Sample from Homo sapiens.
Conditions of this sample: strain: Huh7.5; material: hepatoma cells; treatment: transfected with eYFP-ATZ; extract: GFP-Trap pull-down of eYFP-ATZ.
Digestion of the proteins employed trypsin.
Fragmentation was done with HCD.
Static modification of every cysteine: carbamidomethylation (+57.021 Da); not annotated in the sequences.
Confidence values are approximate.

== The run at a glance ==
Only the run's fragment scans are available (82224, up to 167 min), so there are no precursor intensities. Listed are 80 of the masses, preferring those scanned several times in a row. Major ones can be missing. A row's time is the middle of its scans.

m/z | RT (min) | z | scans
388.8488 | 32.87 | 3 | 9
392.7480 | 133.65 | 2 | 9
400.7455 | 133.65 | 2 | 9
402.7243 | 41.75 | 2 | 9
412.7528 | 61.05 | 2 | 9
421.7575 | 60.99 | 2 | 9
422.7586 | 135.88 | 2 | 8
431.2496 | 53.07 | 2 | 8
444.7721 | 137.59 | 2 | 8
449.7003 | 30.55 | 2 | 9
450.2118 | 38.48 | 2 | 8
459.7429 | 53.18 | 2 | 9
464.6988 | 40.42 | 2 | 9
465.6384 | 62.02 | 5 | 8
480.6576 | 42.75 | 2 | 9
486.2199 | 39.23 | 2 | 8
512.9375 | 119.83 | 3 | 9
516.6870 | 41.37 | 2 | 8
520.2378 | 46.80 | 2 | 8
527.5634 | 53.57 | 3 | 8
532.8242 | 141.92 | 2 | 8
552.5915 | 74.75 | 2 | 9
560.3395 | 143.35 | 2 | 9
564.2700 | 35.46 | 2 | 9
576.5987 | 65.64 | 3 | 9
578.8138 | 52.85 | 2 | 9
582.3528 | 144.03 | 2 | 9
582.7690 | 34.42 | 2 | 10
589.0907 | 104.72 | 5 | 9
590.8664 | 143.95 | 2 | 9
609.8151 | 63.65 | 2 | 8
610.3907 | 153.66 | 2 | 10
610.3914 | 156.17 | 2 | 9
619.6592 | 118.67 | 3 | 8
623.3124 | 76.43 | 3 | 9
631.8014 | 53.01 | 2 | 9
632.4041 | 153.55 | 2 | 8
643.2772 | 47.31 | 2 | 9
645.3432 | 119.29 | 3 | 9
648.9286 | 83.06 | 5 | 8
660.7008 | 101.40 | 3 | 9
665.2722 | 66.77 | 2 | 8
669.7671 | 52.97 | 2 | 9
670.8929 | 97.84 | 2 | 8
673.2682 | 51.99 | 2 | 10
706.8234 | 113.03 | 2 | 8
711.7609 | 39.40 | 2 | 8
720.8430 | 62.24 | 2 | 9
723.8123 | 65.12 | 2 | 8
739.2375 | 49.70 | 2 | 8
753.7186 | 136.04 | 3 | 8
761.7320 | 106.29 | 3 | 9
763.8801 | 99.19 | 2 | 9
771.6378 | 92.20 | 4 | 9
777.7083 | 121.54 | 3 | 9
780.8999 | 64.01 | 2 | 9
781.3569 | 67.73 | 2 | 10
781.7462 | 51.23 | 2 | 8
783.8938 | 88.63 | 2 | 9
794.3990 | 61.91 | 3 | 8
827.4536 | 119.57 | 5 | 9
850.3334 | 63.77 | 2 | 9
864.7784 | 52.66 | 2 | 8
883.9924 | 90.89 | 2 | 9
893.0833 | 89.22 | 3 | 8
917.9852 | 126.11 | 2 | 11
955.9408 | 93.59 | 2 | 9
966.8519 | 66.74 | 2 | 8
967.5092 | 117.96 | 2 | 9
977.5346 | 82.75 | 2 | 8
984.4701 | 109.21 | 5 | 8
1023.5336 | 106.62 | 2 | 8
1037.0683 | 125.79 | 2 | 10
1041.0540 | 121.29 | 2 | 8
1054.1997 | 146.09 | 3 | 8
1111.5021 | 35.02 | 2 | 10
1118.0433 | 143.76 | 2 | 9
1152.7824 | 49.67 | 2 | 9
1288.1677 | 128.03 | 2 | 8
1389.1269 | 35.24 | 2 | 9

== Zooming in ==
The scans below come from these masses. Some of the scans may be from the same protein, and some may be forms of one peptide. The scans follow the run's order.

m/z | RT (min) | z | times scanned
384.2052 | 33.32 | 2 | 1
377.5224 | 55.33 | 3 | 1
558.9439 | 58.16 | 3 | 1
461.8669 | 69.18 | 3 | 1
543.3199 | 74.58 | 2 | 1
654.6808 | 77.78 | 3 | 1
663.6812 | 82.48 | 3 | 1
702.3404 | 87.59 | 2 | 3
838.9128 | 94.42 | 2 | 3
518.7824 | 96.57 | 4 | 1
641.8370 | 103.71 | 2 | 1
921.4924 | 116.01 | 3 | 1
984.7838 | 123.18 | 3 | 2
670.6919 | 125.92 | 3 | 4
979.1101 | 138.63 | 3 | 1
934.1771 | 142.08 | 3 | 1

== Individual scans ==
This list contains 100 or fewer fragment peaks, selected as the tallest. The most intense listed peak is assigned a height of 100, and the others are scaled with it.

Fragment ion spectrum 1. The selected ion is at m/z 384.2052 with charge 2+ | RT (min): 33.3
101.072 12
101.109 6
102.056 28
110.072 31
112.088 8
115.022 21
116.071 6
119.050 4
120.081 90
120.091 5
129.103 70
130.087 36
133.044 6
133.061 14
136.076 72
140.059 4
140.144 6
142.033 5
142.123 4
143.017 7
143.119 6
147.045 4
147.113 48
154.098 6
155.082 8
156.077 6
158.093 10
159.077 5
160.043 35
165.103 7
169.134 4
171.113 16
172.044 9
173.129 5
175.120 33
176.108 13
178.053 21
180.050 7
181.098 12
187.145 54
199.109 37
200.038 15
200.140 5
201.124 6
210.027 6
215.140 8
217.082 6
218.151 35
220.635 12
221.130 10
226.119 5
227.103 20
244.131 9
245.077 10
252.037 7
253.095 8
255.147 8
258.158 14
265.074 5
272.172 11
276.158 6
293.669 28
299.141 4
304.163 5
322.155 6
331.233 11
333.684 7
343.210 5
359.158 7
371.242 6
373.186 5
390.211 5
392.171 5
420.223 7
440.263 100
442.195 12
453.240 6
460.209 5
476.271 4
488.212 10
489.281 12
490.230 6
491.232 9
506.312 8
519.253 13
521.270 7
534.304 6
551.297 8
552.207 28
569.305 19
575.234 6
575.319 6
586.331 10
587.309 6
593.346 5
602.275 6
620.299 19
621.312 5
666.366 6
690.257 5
Proposed peptides:
* TPEPAPR (confidence 0.99)
Annotation: 102.056 [immonium E], 112.088 [immonium R-NH3], 158.093 [y1-NH3], 171.113 [a2], 175.120 [y1], 181.098 [b2-H2O], 199.109 [b2], 220.635 [y4++], 255.147 [y2-NH3], 272.172 [y2], 333.684 [y6++], 343.210 [y3], 440.263 [y4], 551.297 [y5-H2O], 569.305 [y5], 666.366 [y6]

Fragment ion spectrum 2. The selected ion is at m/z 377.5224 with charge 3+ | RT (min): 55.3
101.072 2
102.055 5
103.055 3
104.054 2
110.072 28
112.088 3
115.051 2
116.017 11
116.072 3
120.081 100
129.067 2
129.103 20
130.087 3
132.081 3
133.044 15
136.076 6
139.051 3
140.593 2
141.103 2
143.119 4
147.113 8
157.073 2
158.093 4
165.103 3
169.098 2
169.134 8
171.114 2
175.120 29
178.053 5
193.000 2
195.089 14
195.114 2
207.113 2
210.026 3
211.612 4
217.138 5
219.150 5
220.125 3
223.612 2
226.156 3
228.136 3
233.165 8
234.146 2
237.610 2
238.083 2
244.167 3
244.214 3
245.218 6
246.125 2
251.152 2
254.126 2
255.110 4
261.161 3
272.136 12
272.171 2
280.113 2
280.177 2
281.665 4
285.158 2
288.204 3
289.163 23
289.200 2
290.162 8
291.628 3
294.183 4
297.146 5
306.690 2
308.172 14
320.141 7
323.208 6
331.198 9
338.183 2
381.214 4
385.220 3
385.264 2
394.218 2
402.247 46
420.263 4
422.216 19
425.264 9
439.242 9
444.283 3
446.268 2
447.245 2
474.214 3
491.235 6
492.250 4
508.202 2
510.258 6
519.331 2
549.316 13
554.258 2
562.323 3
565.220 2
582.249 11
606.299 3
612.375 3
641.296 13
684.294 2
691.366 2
Proposed peptides:
* HGINCFINR (confidence 0.99)
Annotation: 110.072 [immonium H], 112.088 [immonium R-NH3], 120.081 [immonium F], 133.044 [immonium C(cam)], 143.119 [GI-CO internal], 158.093 [y1-NH3], 171.114 [GI internal], 175.120 [y1], 195.089 [b2], 211.612 [b4++], 228.136 [IN internal], 233.165 [FI-CO internal], 261.161 [FI internal], 272.136 [y2-NH3], 280.177 [a3], 285.158 [GIN internal], 289.163 [y2], 290.162 [b3-H2O], 291.628 [b5++], 308.172 [b3], 385.220 [y3-NH3], 394.218 [a4], 402.247 [y3], 422.216 [b4], 549.316 [y4], 565.220 [b5-NH3], 582.249 [b5]

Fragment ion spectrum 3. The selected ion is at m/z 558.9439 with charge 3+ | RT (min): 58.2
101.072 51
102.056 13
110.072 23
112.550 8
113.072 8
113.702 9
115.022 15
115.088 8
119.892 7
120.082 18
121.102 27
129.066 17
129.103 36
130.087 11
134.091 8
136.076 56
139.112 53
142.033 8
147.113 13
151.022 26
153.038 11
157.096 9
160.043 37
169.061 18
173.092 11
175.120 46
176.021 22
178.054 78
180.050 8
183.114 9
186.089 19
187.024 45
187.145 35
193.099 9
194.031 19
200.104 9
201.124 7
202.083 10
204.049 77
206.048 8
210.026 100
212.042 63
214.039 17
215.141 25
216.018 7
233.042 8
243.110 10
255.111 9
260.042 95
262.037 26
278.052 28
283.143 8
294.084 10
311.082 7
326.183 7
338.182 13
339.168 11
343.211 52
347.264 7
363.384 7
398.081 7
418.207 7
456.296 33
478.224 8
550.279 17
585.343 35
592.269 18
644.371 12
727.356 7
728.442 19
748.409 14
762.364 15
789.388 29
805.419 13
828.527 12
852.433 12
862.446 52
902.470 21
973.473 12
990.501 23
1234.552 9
Proposed peptides:
* GQGATAAQQGGYEIPAR (confidence 0.99)
Annotation: 101.072 [immonium Q], 102.056 [immonium E], 136.076 [immonium Y], 169.061 [b2-NH3], 175.120 [y1], 186.089 [b2], 243.110 [b3], 326.183 [y3-NH3], 343.211 [y3], 456.296 [y4], 585.343 [y5], 748.409 [y6], 805.419 [y7], 862.446 [y8], 973.473 [y9-NH3], 990.501 [y9]

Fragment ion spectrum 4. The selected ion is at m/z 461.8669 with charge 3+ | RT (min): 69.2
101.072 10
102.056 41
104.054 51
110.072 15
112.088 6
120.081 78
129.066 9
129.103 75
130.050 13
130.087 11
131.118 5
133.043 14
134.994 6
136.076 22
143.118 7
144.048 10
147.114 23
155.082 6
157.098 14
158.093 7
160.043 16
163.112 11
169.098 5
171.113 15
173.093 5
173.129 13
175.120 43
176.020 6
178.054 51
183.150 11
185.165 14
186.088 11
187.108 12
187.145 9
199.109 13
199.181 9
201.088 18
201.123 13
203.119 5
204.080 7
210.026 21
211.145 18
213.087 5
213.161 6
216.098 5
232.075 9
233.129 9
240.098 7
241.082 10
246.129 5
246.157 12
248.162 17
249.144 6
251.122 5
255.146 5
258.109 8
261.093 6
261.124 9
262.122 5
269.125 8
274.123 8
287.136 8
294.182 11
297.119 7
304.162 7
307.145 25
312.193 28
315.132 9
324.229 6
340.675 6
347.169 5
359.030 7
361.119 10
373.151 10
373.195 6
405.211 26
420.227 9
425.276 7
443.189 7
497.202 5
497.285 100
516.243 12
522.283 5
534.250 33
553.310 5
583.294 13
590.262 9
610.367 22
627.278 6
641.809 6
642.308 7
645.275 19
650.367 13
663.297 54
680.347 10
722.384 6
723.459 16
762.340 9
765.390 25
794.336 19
Proposed peptides:
* GGAEQFMEETER (confidence 0.99)
Annotation: 101.072 [immonium Q], 102.056 [immonium E], 104.054 [immonium M], 112.088 [immonium R-NH3], 120.081 [immonium F], 158.093 [a3], 175.120 [y1], 186.088 [b3], 240.098 [GAE-H2O internal], 258.109 [GAE internal], 287.136 [y2-NH3], 297.119 [b4-H2O], 304.162 [y2], 315.132 [b4], 405.211 [y3], 443.189 [b5], 516.243 [y4-H2O], 534.250 [y4], 590.262 [b6], 663.297 [y5], 794.336 [y6]

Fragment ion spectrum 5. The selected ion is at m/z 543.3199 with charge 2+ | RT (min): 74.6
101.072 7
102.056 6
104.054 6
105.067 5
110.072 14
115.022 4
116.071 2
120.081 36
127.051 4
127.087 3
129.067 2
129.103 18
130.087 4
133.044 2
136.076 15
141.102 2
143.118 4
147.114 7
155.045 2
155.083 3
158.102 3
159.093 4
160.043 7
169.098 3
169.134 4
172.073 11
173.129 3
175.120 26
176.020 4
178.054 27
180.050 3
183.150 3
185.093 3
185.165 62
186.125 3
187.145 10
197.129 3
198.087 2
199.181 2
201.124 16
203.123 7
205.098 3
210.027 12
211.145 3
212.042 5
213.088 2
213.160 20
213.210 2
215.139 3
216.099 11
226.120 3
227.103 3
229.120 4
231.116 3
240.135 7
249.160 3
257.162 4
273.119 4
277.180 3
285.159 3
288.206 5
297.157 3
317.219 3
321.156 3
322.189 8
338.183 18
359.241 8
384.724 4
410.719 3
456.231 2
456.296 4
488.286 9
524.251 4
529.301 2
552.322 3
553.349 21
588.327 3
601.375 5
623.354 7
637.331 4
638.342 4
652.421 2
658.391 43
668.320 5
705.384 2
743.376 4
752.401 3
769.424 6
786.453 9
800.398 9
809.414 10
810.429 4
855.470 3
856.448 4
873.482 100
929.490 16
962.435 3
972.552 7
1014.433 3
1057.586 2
Proposed peptides:
* LVSQGLEALR (confidence 0.99)
Annotation: 101.072 [immonium Q], 102.056 [immonium E], 175.120 [y1], 185.165 [a2], 213.160 [b2], 273.119 [SQG internal], 288.206 [y2], 359.241 [y3], 384.724 [y7-H2O++], 488.286 [y4], 601.375 [y5], 658.391 [y6], 769.424 [y7-NH3], 786.453 [y7], 855.470 [y8-H2O], 856.448 [y8-NH3], 873.482 [y8], 972.552 [y9]

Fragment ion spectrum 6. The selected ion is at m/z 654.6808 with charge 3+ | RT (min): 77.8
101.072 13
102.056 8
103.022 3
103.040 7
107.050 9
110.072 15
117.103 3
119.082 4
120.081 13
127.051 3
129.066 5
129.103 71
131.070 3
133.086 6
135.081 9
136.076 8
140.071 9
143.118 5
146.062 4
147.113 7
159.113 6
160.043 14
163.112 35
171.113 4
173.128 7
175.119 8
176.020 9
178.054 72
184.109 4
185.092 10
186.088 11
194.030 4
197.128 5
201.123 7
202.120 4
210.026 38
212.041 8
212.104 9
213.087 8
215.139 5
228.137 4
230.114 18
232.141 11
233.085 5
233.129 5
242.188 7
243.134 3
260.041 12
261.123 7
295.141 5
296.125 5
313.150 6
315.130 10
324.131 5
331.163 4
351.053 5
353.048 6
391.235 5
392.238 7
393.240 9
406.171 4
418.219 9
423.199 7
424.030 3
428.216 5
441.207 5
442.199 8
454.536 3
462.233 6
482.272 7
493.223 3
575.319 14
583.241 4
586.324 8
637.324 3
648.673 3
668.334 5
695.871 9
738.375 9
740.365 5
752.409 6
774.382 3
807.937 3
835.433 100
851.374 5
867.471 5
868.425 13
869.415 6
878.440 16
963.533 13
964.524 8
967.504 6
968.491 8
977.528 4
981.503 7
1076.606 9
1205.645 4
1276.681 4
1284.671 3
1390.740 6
Proposed peptides:
* QTTQINAELKPYITEGR (confidence 0.99)
Annotation: 101.072 [a1], 102.056 [immonium E], 136.076 [immonium Y], 175.119 [y1], 202.120 [a2], 212.104 [b2-H2O], 213.087 [b2-NH3], 230.114 [b2], 232.141 [y2], 313.150 [b3-H2O], 315.130 [NAE internal], 331.163 [b3], 418.219 [y7++], 428.216 [INAE internal], 441.207 [b4-H2O], 442.199 [b4-NH3], 462.233 [y4], 482.272 [y8++], 575.319 [y5], 648.673 [p-H2O+++], 668.334 [b6-H2O], 695.871 [y12++], 738.375 [y6], 740.365 [b7-NH3], 752.409 [y13++], 807.937 [y14-NH3++], 835.433 [y7], 868.425 [b8-H2O], 869.415 [b8-NH3], 963.533 [y8], 981.503 [b9-H2O], 1076.606 [y9], 1205.645 [y10], 1276.681 [y11], 1390.740 [y12]

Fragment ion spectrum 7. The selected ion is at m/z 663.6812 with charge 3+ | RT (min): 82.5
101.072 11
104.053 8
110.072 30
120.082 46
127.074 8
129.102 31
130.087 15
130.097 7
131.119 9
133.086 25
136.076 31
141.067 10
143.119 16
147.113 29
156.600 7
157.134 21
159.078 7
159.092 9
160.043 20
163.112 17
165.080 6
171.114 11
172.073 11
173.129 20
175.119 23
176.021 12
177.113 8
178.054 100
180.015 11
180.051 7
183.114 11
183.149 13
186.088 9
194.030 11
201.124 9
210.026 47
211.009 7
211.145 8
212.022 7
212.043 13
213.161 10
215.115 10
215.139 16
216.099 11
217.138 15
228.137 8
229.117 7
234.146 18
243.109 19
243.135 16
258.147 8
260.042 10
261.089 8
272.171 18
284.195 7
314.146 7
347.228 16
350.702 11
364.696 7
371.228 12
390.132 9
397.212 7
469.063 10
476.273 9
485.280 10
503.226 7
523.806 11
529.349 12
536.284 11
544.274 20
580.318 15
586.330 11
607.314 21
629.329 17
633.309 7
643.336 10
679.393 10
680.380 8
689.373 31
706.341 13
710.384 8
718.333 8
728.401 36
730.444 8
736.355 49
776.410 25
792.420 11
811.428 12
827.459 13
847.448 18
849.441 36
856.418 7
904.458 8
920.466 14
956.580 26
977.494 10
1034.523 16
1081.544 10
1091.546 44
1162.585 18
Proposed peptides:
* AIKNDSVVAGGGAIEMELSK (confidence 0.99)
Annotation: 104.053 [immonium M], 129.102 [y1-H2O], 130.087 [y1-NH3], 147.113 [y1], 157.134 [a2], 172.073 [GGG internal], 186.088 [AGG internal], 228.137 [VAG internal], 234.146 [y2], 243.109 [AGGG internal], 347.228 [y3], 364.696 [b7++], 390.132 [EME internal], 476.273 [y4], 607.314 [y5], 629.329 [b6], 710.384 [b7-H2O], 728.401 [b7], 736.355 [y6], 827.459 [b8], 849.441 [y7], 920.466 [y8], 977.494 [y9], 1034.523 [y10], 1091.546 [y11], 1162.585 [y12]

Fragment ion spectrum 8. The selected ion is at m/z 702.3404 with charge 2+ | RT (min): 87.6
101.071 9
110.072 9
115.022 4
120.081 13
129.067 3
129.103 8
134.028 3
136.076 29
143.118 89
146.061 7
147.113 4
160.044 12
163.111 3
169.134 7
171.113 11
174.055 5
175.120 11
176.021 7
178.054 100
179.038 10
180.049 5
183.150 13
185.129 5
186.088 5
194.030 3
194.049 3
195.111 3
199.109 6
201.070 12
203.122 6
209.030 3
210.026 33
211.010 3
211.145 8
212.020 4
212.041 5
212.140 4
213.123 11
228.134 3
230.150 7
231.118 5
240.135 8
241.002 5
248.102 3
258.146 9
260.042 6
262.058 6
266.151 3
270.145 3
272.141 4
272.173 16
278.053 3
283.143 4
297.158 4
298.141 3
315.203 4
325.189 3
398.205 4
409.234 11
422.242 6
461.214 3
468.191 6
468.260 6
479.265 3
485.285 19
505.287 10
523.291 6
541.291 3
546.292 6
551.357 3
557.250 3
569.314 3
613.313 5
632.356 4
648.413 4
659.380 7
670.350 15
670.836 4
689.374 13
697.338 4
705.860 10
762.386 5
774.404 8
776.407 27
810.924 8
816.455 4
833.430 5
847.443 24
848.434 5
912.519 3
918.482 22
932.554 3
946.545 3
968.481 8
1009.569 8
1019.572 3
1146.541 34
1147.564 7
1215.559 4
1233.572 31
Proposed peptides: unknown

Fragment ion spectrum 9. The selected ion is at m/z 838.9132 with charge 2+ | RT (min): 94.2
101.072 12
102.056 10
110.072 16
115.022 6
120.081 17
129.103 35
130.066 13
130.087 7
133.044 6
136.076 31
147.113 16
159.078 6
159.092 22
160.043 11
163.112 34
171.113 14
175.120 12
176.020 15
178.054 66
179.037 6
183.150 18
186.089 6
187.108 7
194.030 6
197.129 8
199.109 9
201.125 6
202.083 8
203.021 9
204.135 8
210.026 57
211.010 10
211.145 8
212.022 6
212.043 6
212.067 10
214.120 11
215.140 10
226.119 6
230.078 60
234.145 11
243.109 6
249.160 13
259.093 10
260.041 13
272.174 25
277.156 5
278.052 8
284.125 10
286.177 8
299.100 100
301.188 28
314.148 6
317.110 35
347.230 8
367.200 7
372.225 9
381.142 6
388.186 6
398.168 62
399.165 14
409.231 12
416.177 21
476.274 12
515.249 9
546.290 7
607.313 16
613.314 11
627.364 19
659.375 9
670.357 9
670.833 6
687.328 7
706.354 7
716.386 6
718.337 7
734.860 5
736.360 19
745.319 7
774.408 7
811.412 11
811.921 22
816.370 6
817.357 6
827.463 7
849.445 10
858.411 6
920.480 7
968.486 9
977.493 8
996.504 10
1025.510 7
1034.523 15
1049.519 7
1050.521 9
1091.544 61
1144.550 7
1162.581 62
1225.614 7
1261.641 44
Compared with scan 7, this peptide measures about 312.21 Da lighter. Shared peaks include scan 7's y5, y6, y7, y8, y9, y10, y11 and y12. Moved by the same mass: scan 7's b6 to 317.110 (b3 here), b8 to 515.249 (b5 here).
Proposed peptides:
* NDSVVAGGGAIEMELSK (confidence 0.99)
Annotation: 102.056 [immonium E], 129.103 [y1-H2O], 130.087 [y1-NH3], 147.113 [y1], 171.113 [VA internal], 186.089 [AGG internal], 187.108 [SV internal], 201.125 [LS internal], 202.083 [a2], 212.067 [b2-H2O], 230.078 [b2], 234.145 [y2], 243.109 [AGGG internal], 286.177 [SVV internal], 299.100 [b3-H2O], 317.110 [b3], 347.230 [y3], 388.186 [a4], 398.168 [b4-H2O], 416.177 [b4], 476.274 [y4], 515.249 [b5], 607.313 [y5], 736.360 [y6], 849.445 [y7], 920.480 [y8], 977.493 [y9], 1034.523 [y10], 1091.544 [y11], 1162.581 [y12], 1261.641 [y13]

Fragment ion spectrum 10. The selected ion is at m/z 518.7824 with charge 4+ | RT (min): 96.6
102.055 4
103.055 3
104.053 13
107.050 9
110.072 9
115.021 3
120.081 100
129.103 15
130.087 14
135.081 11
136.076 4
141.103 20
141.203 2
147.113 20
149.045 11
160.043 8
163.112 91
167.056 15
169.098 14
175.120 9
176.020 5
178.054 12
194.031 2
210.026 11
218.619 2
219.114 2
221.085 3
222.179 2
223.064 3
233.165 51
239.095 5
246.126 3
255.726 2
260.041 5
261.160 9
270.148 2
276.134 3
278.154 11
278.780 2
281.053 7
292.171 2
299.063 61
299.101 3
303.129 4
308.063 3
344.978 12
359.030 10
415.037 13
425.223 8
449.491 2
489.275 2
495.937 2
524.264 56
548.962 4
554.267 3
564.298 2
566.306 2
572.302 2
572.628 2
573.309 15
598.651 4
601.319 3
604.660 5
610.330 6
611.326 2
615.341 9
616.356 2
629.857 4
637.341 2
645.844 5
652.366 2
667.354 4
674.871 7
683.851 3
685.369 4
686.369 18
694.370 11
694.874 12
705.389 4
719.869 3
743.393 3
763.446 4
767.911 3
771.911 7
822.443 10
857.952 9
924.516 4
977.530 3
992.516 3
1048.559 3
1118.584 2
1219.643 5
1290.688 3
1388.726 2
Proposed peptides:
* FIPATGHSLRPLDIEFMK (confidence 0.99)
Annotation: 102.055 [immonium E], 104.053 [immonium M], 110.072 [immonium H], 120.081 [immonium F], 129.103 [y1-H2O], 130.087 [y1-NH3], 147.113 [y1], 233.165 [a2], 261.160 [b2], 270.148 [PAT internal], 278.154 [y2], 425.223 [y3], 495.937 [y12+++], 554.267 [y4], 566.306 [y9-NH3++], 572.302 [y15+++], 604.660 [y16+++], 667.354 [y5], 674.871 [y11++], 694.370 [b13-H2O++], 694.874 [b13-NH3++], 743.393 [y12++], 771.911 [y13++], 822.443 [y14++], 857.952 [y15++], 992.516 [y8], 1388.726 [b13-NH3]

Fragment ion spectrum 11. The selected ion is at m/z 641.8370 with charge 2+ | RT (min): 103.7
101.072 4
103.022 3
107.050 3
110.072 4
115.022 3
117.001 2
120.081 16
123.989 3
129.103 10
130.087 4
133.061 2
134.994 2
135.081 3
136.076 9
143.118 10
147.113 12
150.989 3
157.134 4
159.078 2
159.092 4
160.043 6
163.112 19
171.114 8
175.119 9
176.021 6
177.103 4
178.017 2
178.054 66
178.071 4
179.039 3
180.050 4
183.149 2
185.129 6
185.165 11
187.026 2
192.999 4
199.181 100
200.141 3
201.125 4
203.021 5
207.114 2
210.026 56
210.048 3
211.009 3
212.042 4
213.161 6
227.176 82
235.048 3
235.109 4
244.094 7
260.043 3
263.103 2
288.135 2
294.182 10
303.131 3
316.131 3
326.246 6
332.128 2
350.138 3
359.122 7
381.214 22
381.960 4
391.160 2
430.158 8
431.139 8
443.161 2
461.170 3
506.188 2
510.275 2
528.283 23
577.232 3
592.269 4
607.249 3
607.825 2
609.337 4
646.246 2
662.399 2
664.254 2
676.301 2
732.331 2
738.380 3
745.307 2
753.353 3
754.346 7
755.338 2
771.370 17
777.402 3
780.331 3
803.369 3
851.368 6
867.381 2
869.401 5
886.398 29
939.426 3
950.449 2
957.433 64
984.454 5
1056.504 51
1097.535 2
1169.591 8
Proposed peptides:
* LLVADQDFSFK (confidence 0.99)
Annotation: 101.072 [immonium Q], 120.081 [immonium F], 129.103 [y1-H2O], 130.087 [y1-NH3], 143.118 [VA-CO internal], 147.113 [y1], 171.114 [VA internal], 185.165 [LV-CO internal], 199.181 [a2], 207.114 [FS-CO internal], 213.161 [LV internal], 227.176 [b2], 235.109 [FS internal], 244.094 [DQ internal], 263.103 [DF internal], 294.182 [y2], 326.246 [b3], 350.138 [DFS internal], 359.122 [DQD internal], 381.214 [y3], 391.160 [QDF internal], 430.158 [ADQD internal], 506.188 [DQDF internal], 510.275 [y4-H2O], 528.283 [y4], 753.353 [y6-H2O], 754.346 [y6-NH3], 771.370 [y6], 886.398 [y7], 939.426 [y8-H2O], 957.433 [y8], 1056.504 [y9], 1169.591 [y10]

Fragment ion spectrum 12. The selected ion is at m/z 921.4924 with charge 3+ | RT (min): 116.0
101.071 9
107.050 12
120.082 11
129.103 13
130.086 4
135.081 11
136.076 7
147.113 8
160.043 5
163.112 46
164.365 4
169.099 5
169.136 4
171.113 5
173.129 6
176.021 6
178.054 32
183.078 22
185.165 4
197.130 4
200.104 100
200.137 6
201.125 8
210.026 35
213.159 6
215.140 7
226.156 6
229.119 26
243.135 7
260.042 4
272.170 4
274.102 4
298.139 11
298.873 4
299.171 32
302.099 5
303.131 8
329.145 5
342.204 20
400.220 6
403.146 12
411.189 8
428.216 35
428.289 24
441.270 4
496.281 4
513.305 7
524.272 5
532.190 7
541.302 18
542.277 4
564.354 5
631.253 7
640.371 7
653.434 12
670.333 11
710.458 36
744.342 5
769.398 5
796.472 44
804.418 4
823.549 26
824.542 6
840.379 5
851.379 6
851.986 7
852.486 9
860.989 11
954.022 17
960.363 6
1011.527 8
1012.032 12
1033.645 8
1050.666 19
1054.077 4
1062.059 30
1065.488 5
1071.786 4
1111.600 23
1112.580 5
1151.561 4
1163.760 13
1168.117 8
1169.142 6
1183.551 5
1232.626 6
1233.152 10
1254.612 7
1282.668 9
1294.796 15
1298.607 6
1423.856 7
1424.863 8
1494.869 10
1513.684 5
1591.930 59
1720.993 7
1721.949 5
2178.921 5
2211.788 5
Proposed peptides:
* AQVEIVTDGEEPAEMIQVLGPKPALK (confidence 0.99)
Annotation: 101.071 [immonium Q], 129.103 [y1-H2O], 130.086 [y1-NH3], 147.113 [y1], 169.099 [PA internal], 171.113 [LG internal], 173.129 [VT-CO internal], 183.078 [b2-NH3], 185.165 [IV-CO internal], 200.104 [b2], 201.125 [VT internal], 213.159 [IV internal], 215.140 [EI-CO internal], 226.156 [PK internal], 229.119 [VE internal], 243.135 [EI internal], 274.102 [TDG internal], 298.139 [EPA internal], 299.171 [b3], 302.099 [DGE internal], 342.204 [VEI internal], 400.220 [a4], 403.146 [TDGE internal], 411.189 [b4-NH3], 428.216 [b4], 428.289 [y4], 441.270 [VEIV internal], 513.305 [a5], 524.272 [b5-NH3], 541.302 [b5], 640.371 [b6], 653.434 [y6], 710.458 [y7], 796.472 [y15++], 823.549 [y8], 851.986 [y16-H2O++], 852.486 [y16-NH3++], 860.989 [y16++], 954.022 [y18++], 1011.527 [y19++], 1012.032 [y19++ M+1], 1033.645 [y10-NH3], 1050.666 [y10], 1062.059 [y20++], 1111.600 [y21++], 1163.760 [y11], 1168.117 [b22++], 1294.796 [y12], 1423.856 [y13], 1424.863 [y13 M+1], 1494.869 [y14], 1591.930 [y15], 1720.993 [y16]

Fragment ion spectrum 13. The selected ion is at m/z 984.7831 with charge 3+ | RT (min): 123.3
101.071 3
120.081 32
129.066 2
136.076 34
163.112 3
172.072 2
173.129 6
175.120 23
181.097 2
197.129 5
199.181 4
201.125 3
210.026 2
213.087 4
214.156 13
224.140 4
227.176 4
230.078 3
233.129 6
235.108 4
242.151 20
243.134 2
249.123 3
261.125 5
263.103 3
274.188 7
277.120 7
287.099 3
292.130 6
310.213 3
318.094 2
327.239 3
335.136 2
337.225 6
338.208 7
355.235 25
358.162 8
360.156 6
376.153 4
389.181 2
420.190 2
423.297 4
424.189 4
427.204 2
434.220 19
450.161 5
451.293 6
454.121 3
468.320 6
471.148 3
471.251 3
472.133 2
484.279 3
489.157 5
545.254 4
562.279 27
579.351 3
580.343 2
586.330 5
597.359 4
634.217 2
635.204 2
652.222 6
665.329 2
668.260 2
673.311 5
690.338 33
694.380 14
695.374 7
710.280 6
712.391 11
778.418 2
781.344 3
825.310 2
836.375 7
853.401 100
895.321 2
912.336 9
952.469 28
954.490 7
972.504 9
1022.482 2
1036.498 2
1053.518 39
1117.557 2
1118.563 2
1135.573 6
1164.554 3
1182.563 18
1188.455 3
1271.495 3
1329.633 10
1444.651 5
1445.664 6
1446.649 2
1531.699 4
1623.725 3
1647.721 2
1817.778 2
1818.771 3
Proposed peptides:
* QLIIEDPYYGNDSDFETVYQQCVR (confidence 0.99)
Annotation: 101.071 [a1], 120.081 [immonium F], 136.076 [immonium Y], 172.072 [GN internal], 173.129 [TV-CO internal], 175.120 [y1], 199.181 [LI-CO internal], 201.125 [TV internal], 213.087 [DP internal], 214.156 [a2], 224.140 [b2-H2O], 227.176 [LI internal], 230.078 [ND internal], 233.129 [PY-CO internal], 235.108 [DF-CO internal], 242.151 [b2], 243.134 [IE internal], 249.123 [FE-CO internal], 261.125 [PY internal], 263.103 [DF internal], 274.188 [y2], 277.120 [FE internal], 287.099 [GND internal], 292.130 [YQ internal], 318.094 [DSD internal], 327.239 [a3], 335.136 [YGN internal], 337.225 [b3-H2O], 338.208 [b3-NH3], 355.235 [b3], 358.162 [IED internal], 376.153 [DPY internal], 420.190 [YQQ internal], 424.189 [PYY internal], 427.204 [y6++], 434.220 [y3], 450.161 [YGND internal], 451.293 [b4-NH3], 468.320 [b4], 545.254 [y4-NH3], 562.279 [y4], 579.351 [b5-H2O], 580.343 [b5-NH3], 597.359 [b5], 673.311 [y5-NH3], 690.338 [y5], 694.380 [b6-H2O], 710.280 [PYYGND internal], 712.391 [b6], 836.375 [y6-NH3], 853.401 [y6], 952.469 [y7], 954.490 [b8-H2O], 972.504 [b8], 1036.498 [y8-NH3], 1053.518 [y8], 1117.557 [b9-H2O], 1118.563 [b9-H2O M+1], 1135.573 [b9], 1164.554 [y9-H2O], 1182.563 [y9], 1329.633 [y10], 1444.651 [y11], 1445.664 [y11 M+1], 1531.699 [y12], 1623.725 [b14], 1817.778 [y15], 1818.771 [y15 M+1]

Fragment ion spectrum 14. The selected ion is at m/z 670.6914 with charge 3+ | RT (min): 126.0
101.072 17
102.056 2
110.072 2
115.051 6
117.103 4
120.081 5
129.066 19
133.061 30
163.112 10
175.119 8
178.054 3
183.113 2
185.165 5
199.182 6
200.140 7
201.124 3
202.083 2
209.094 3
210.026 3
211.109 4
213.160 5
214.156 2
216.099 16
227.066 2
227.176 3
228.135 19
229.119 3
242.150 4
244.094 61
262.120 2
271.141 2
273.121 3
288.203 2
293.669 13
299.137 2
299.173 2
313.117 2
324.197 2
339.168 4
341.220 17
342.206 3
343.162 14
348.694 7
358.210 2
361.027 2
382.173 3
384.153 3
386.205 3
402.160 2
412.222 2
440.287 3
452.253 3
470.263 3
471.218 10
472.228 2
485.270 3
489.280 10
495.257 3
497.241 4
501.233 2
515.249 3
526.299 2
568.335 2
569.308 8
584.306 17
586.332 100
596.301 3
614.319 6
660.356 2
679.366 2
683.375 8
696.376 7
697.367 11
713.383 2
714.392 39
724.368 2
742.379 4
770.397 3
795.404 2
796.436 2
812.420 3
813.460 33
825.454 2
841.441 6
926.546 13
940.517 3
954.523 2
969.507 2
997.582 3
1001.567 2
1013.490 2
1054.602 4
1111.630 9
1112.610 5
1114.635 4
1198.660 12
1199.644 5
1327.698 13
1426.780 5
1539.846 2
Proposed peptides:
* NGGALEELIRELTASHATK (confidence 0.25)
Annotation: 102.056 [immonium E], 110.072 [immonium H], 614.319 [y6], 697.367 [y7-H2O]

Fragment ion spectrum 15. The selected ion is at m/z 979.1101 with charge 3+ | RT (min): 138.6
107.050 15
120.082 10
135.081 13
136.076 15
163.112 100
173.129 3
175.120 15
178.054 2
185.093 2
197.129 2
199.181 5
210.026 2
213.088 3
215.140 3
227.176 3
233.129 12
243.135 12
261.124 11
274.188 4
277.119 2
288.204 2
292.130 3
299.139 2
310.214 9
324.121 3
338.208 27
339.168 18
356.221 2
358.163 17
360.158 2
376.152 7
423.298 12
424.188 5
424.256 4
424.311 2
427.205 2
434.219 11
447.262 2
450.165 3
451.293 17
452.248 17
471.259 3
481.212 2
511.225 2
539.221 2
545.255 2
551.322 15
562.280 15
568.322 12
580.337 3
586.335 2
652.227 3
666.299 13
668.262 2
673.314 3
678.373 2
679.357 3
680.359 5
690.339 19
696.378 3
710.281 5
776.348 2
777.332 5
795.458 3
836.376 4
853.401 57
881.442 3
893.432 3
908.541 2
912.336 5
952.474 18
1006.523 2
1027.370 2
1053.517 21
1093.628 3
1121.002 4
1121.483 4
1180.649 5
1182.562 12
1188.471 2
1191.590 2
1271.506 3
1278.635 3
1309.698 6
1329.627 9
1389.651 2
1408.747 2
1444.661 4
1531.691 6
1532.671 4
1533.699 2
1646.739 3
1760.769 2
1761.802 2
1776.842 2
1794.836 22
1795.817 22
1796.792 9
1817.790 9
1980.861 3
Compared with scan 13, this peptide measures about 17.02 Da lighter. The peaks in common include scan 13's y6++, y7, y8, y9, y10, y11, y12 and y15. Shifted by that mass: that scan's b3 to 338.208, b4 to 451.293, b5 to 580.337.
Proposed peptides:
* [Gln->pyro-Glu]-QLIIEDPYYGNDSDFETVYQQCVR (confidence 0.99)
Annotation: 120.082 [immonium F], 136.076 [immonium Y], 175.120 [y1], 197.129 [a2], 274.188 [y2], 310.214 [a3], 338.208 [b3], 356.221 [IIE internal], 358.163 [IED internal], 376.152 [DPY internal], 423.298 [a4], 424.188 [PYY internal], 427.205 [y6++], 434.219 [y3], 450.165 [YGND internal], 451.293 [b4], 481.212 [PYYG internal], 545.255 [y4-NH3], 562.280 [y4], 580.337 [b5], 673.314 [y5-NH3], 690.339 [y5], 710.281 [PYYGND internal], 836.376 [y6-NH3], 853.401 [y6], 952.474 [y7], 1053.517 [y8], 1182.562 [y9], 1329.627 [y10], 1444.661 [y11], 1531.691 [y12], 1760.769 [y14], 1817.790 [y15], 1980.861 [y16]

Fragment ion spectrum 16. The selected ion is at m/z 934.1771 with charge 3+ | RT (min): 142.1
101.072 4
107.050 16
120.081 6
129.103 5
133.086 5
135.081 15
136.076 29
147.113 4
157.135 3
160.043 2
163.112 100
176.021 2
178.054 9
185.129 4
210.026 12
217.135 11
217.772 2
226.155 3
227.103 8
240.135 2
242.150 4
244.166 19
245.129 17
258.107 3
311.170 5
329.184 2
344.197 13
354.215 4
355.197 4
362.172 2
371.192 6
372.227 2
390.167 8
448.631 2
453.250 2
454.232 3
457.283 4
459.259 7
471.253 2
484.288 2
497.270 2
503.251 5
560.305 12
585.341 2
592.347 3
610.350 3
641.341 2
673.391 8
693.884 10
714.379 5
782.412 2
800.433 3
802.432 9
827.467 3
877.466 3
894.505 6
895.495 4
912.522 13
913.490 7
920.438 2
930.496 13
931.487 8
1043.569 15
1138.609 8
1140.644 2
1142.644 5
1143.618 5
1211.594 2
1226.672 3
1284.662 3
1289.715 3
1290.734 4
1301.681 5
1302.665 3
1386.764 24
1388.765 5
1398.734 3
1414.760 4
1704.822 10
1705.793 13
Proposed peptides:
* ALGSISVGNLPEYLPFVLQEITSQPK (confidence 0.99)
Annotation: 101.072 [immonium Q], 120.081 [immonium F], 129.103 [y1-H2O], 136.076 [immonium Y], 147.113 [y1], 157.135 [a2], 185.129 [b2], 226.155 [y2-H2O], 242.150 [b3], 244.166 [y2], 311.170 [b4-H2O], 329.184 [b4], 344.197 [PFV internal], 354.215 [y3-H2O], 355.197 [y3-NH3], 371.192 [LQE internal], 372.227 [y3], 390.167 [PEY internal], 454.232 [NLPE internal], 457.283 [LPFV internal], 459.259 [y4], 503.251 [LPEY internal], 560.305 [y5], 585.341 [PFVLQ internal], 610.350 [b7-H2O], 673.391 [y6], 693.884 [y12++], 714.379 [PFVLQE internal], 782.412 [b9-NH3], 802.432 [y7], 894.505 [b10-H2O], 895.495 [b10-NH3], 912.522 [b10], 930.496 [y8], 1043.569 [y9], 1138.609 [b12], 1142.644 [y10], 1284.662 [b13-NH3], 1289.715 [y11], 1301.681 [b13], 1386.764 [y12], 1414.760 [b14]

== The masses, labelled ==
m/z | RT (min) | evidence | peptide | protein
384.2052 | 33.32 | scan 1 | TPEPAPR | SEPTIN9 (or a close relative)
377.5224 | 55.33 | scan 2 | HGINCFINR | CCT2
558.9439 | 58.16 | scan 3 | GQGATAAQQGGYEIPAR | KLC4
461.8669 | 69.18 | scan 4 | GGAEQFMEETER | CCT7
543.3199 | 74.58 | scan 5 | LVSQGLEALR | KLC4
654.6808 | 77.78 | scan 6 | QTTQINAELKPYITEGR | OXNAD1
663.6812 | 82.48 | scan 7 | AIKNDSVVAGGGAIEMELSK | CCT7
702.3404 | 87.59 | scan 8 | unknown | -
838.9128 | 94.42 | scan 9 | NDSVVAGGGAIEMELSK | CCT7
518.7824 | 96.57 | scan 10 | FIPATGHSLRPLDIEFMK | SEPTIN9
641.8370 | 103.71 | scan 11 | LLVADQDFSFK | OXNAD1
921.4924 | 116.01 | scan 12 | AQVEIVTDGEEPAEMIQVLGPKPALK | CAPG
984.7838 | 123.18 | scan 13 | QLIIEDPYYGNDSDFETVYQQCVR | ACP1
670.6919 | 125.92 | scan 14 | NGGALEELIRELTASHATK (only a guess) | -
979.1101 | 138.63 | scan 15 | [Gln->pyro-Glu]-QLIIEDPYYGNDSDFETVYQQCVR | ACP1
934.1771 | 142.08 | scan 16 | ALGSISVGNLPEYLPFVLQEITSQPK | CAND1

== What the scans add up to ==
- Scans 1 and 10: 2 peptides of Septin-9 (SEPTIN9, Q9UHD8). These scans cover residues 142-148 and 414-431 of its 586 residues. 1 of the peptides could also come from a close relative.
- Scans 3 and 5: 2 peptides of Kinesin light chain 4 (KLC4, Q9NSK0). These scans cover residues 28-37 and 194-210 of its 619 residues.
- Scans 4, 7 and 9: 3 peptides of T-complex protein 1 subunit eta (CCT7, Q99832). These scans cover residues 376-387 and 399-418 of its 543 residues.
- Scans 6 and 11: 2 peptides of Oxidoreductase NAD-binding domain-containing protein 1 (OXNAD1, Q96HP4). These scans cover residues 83-93 and 248-264 of its 312 residues.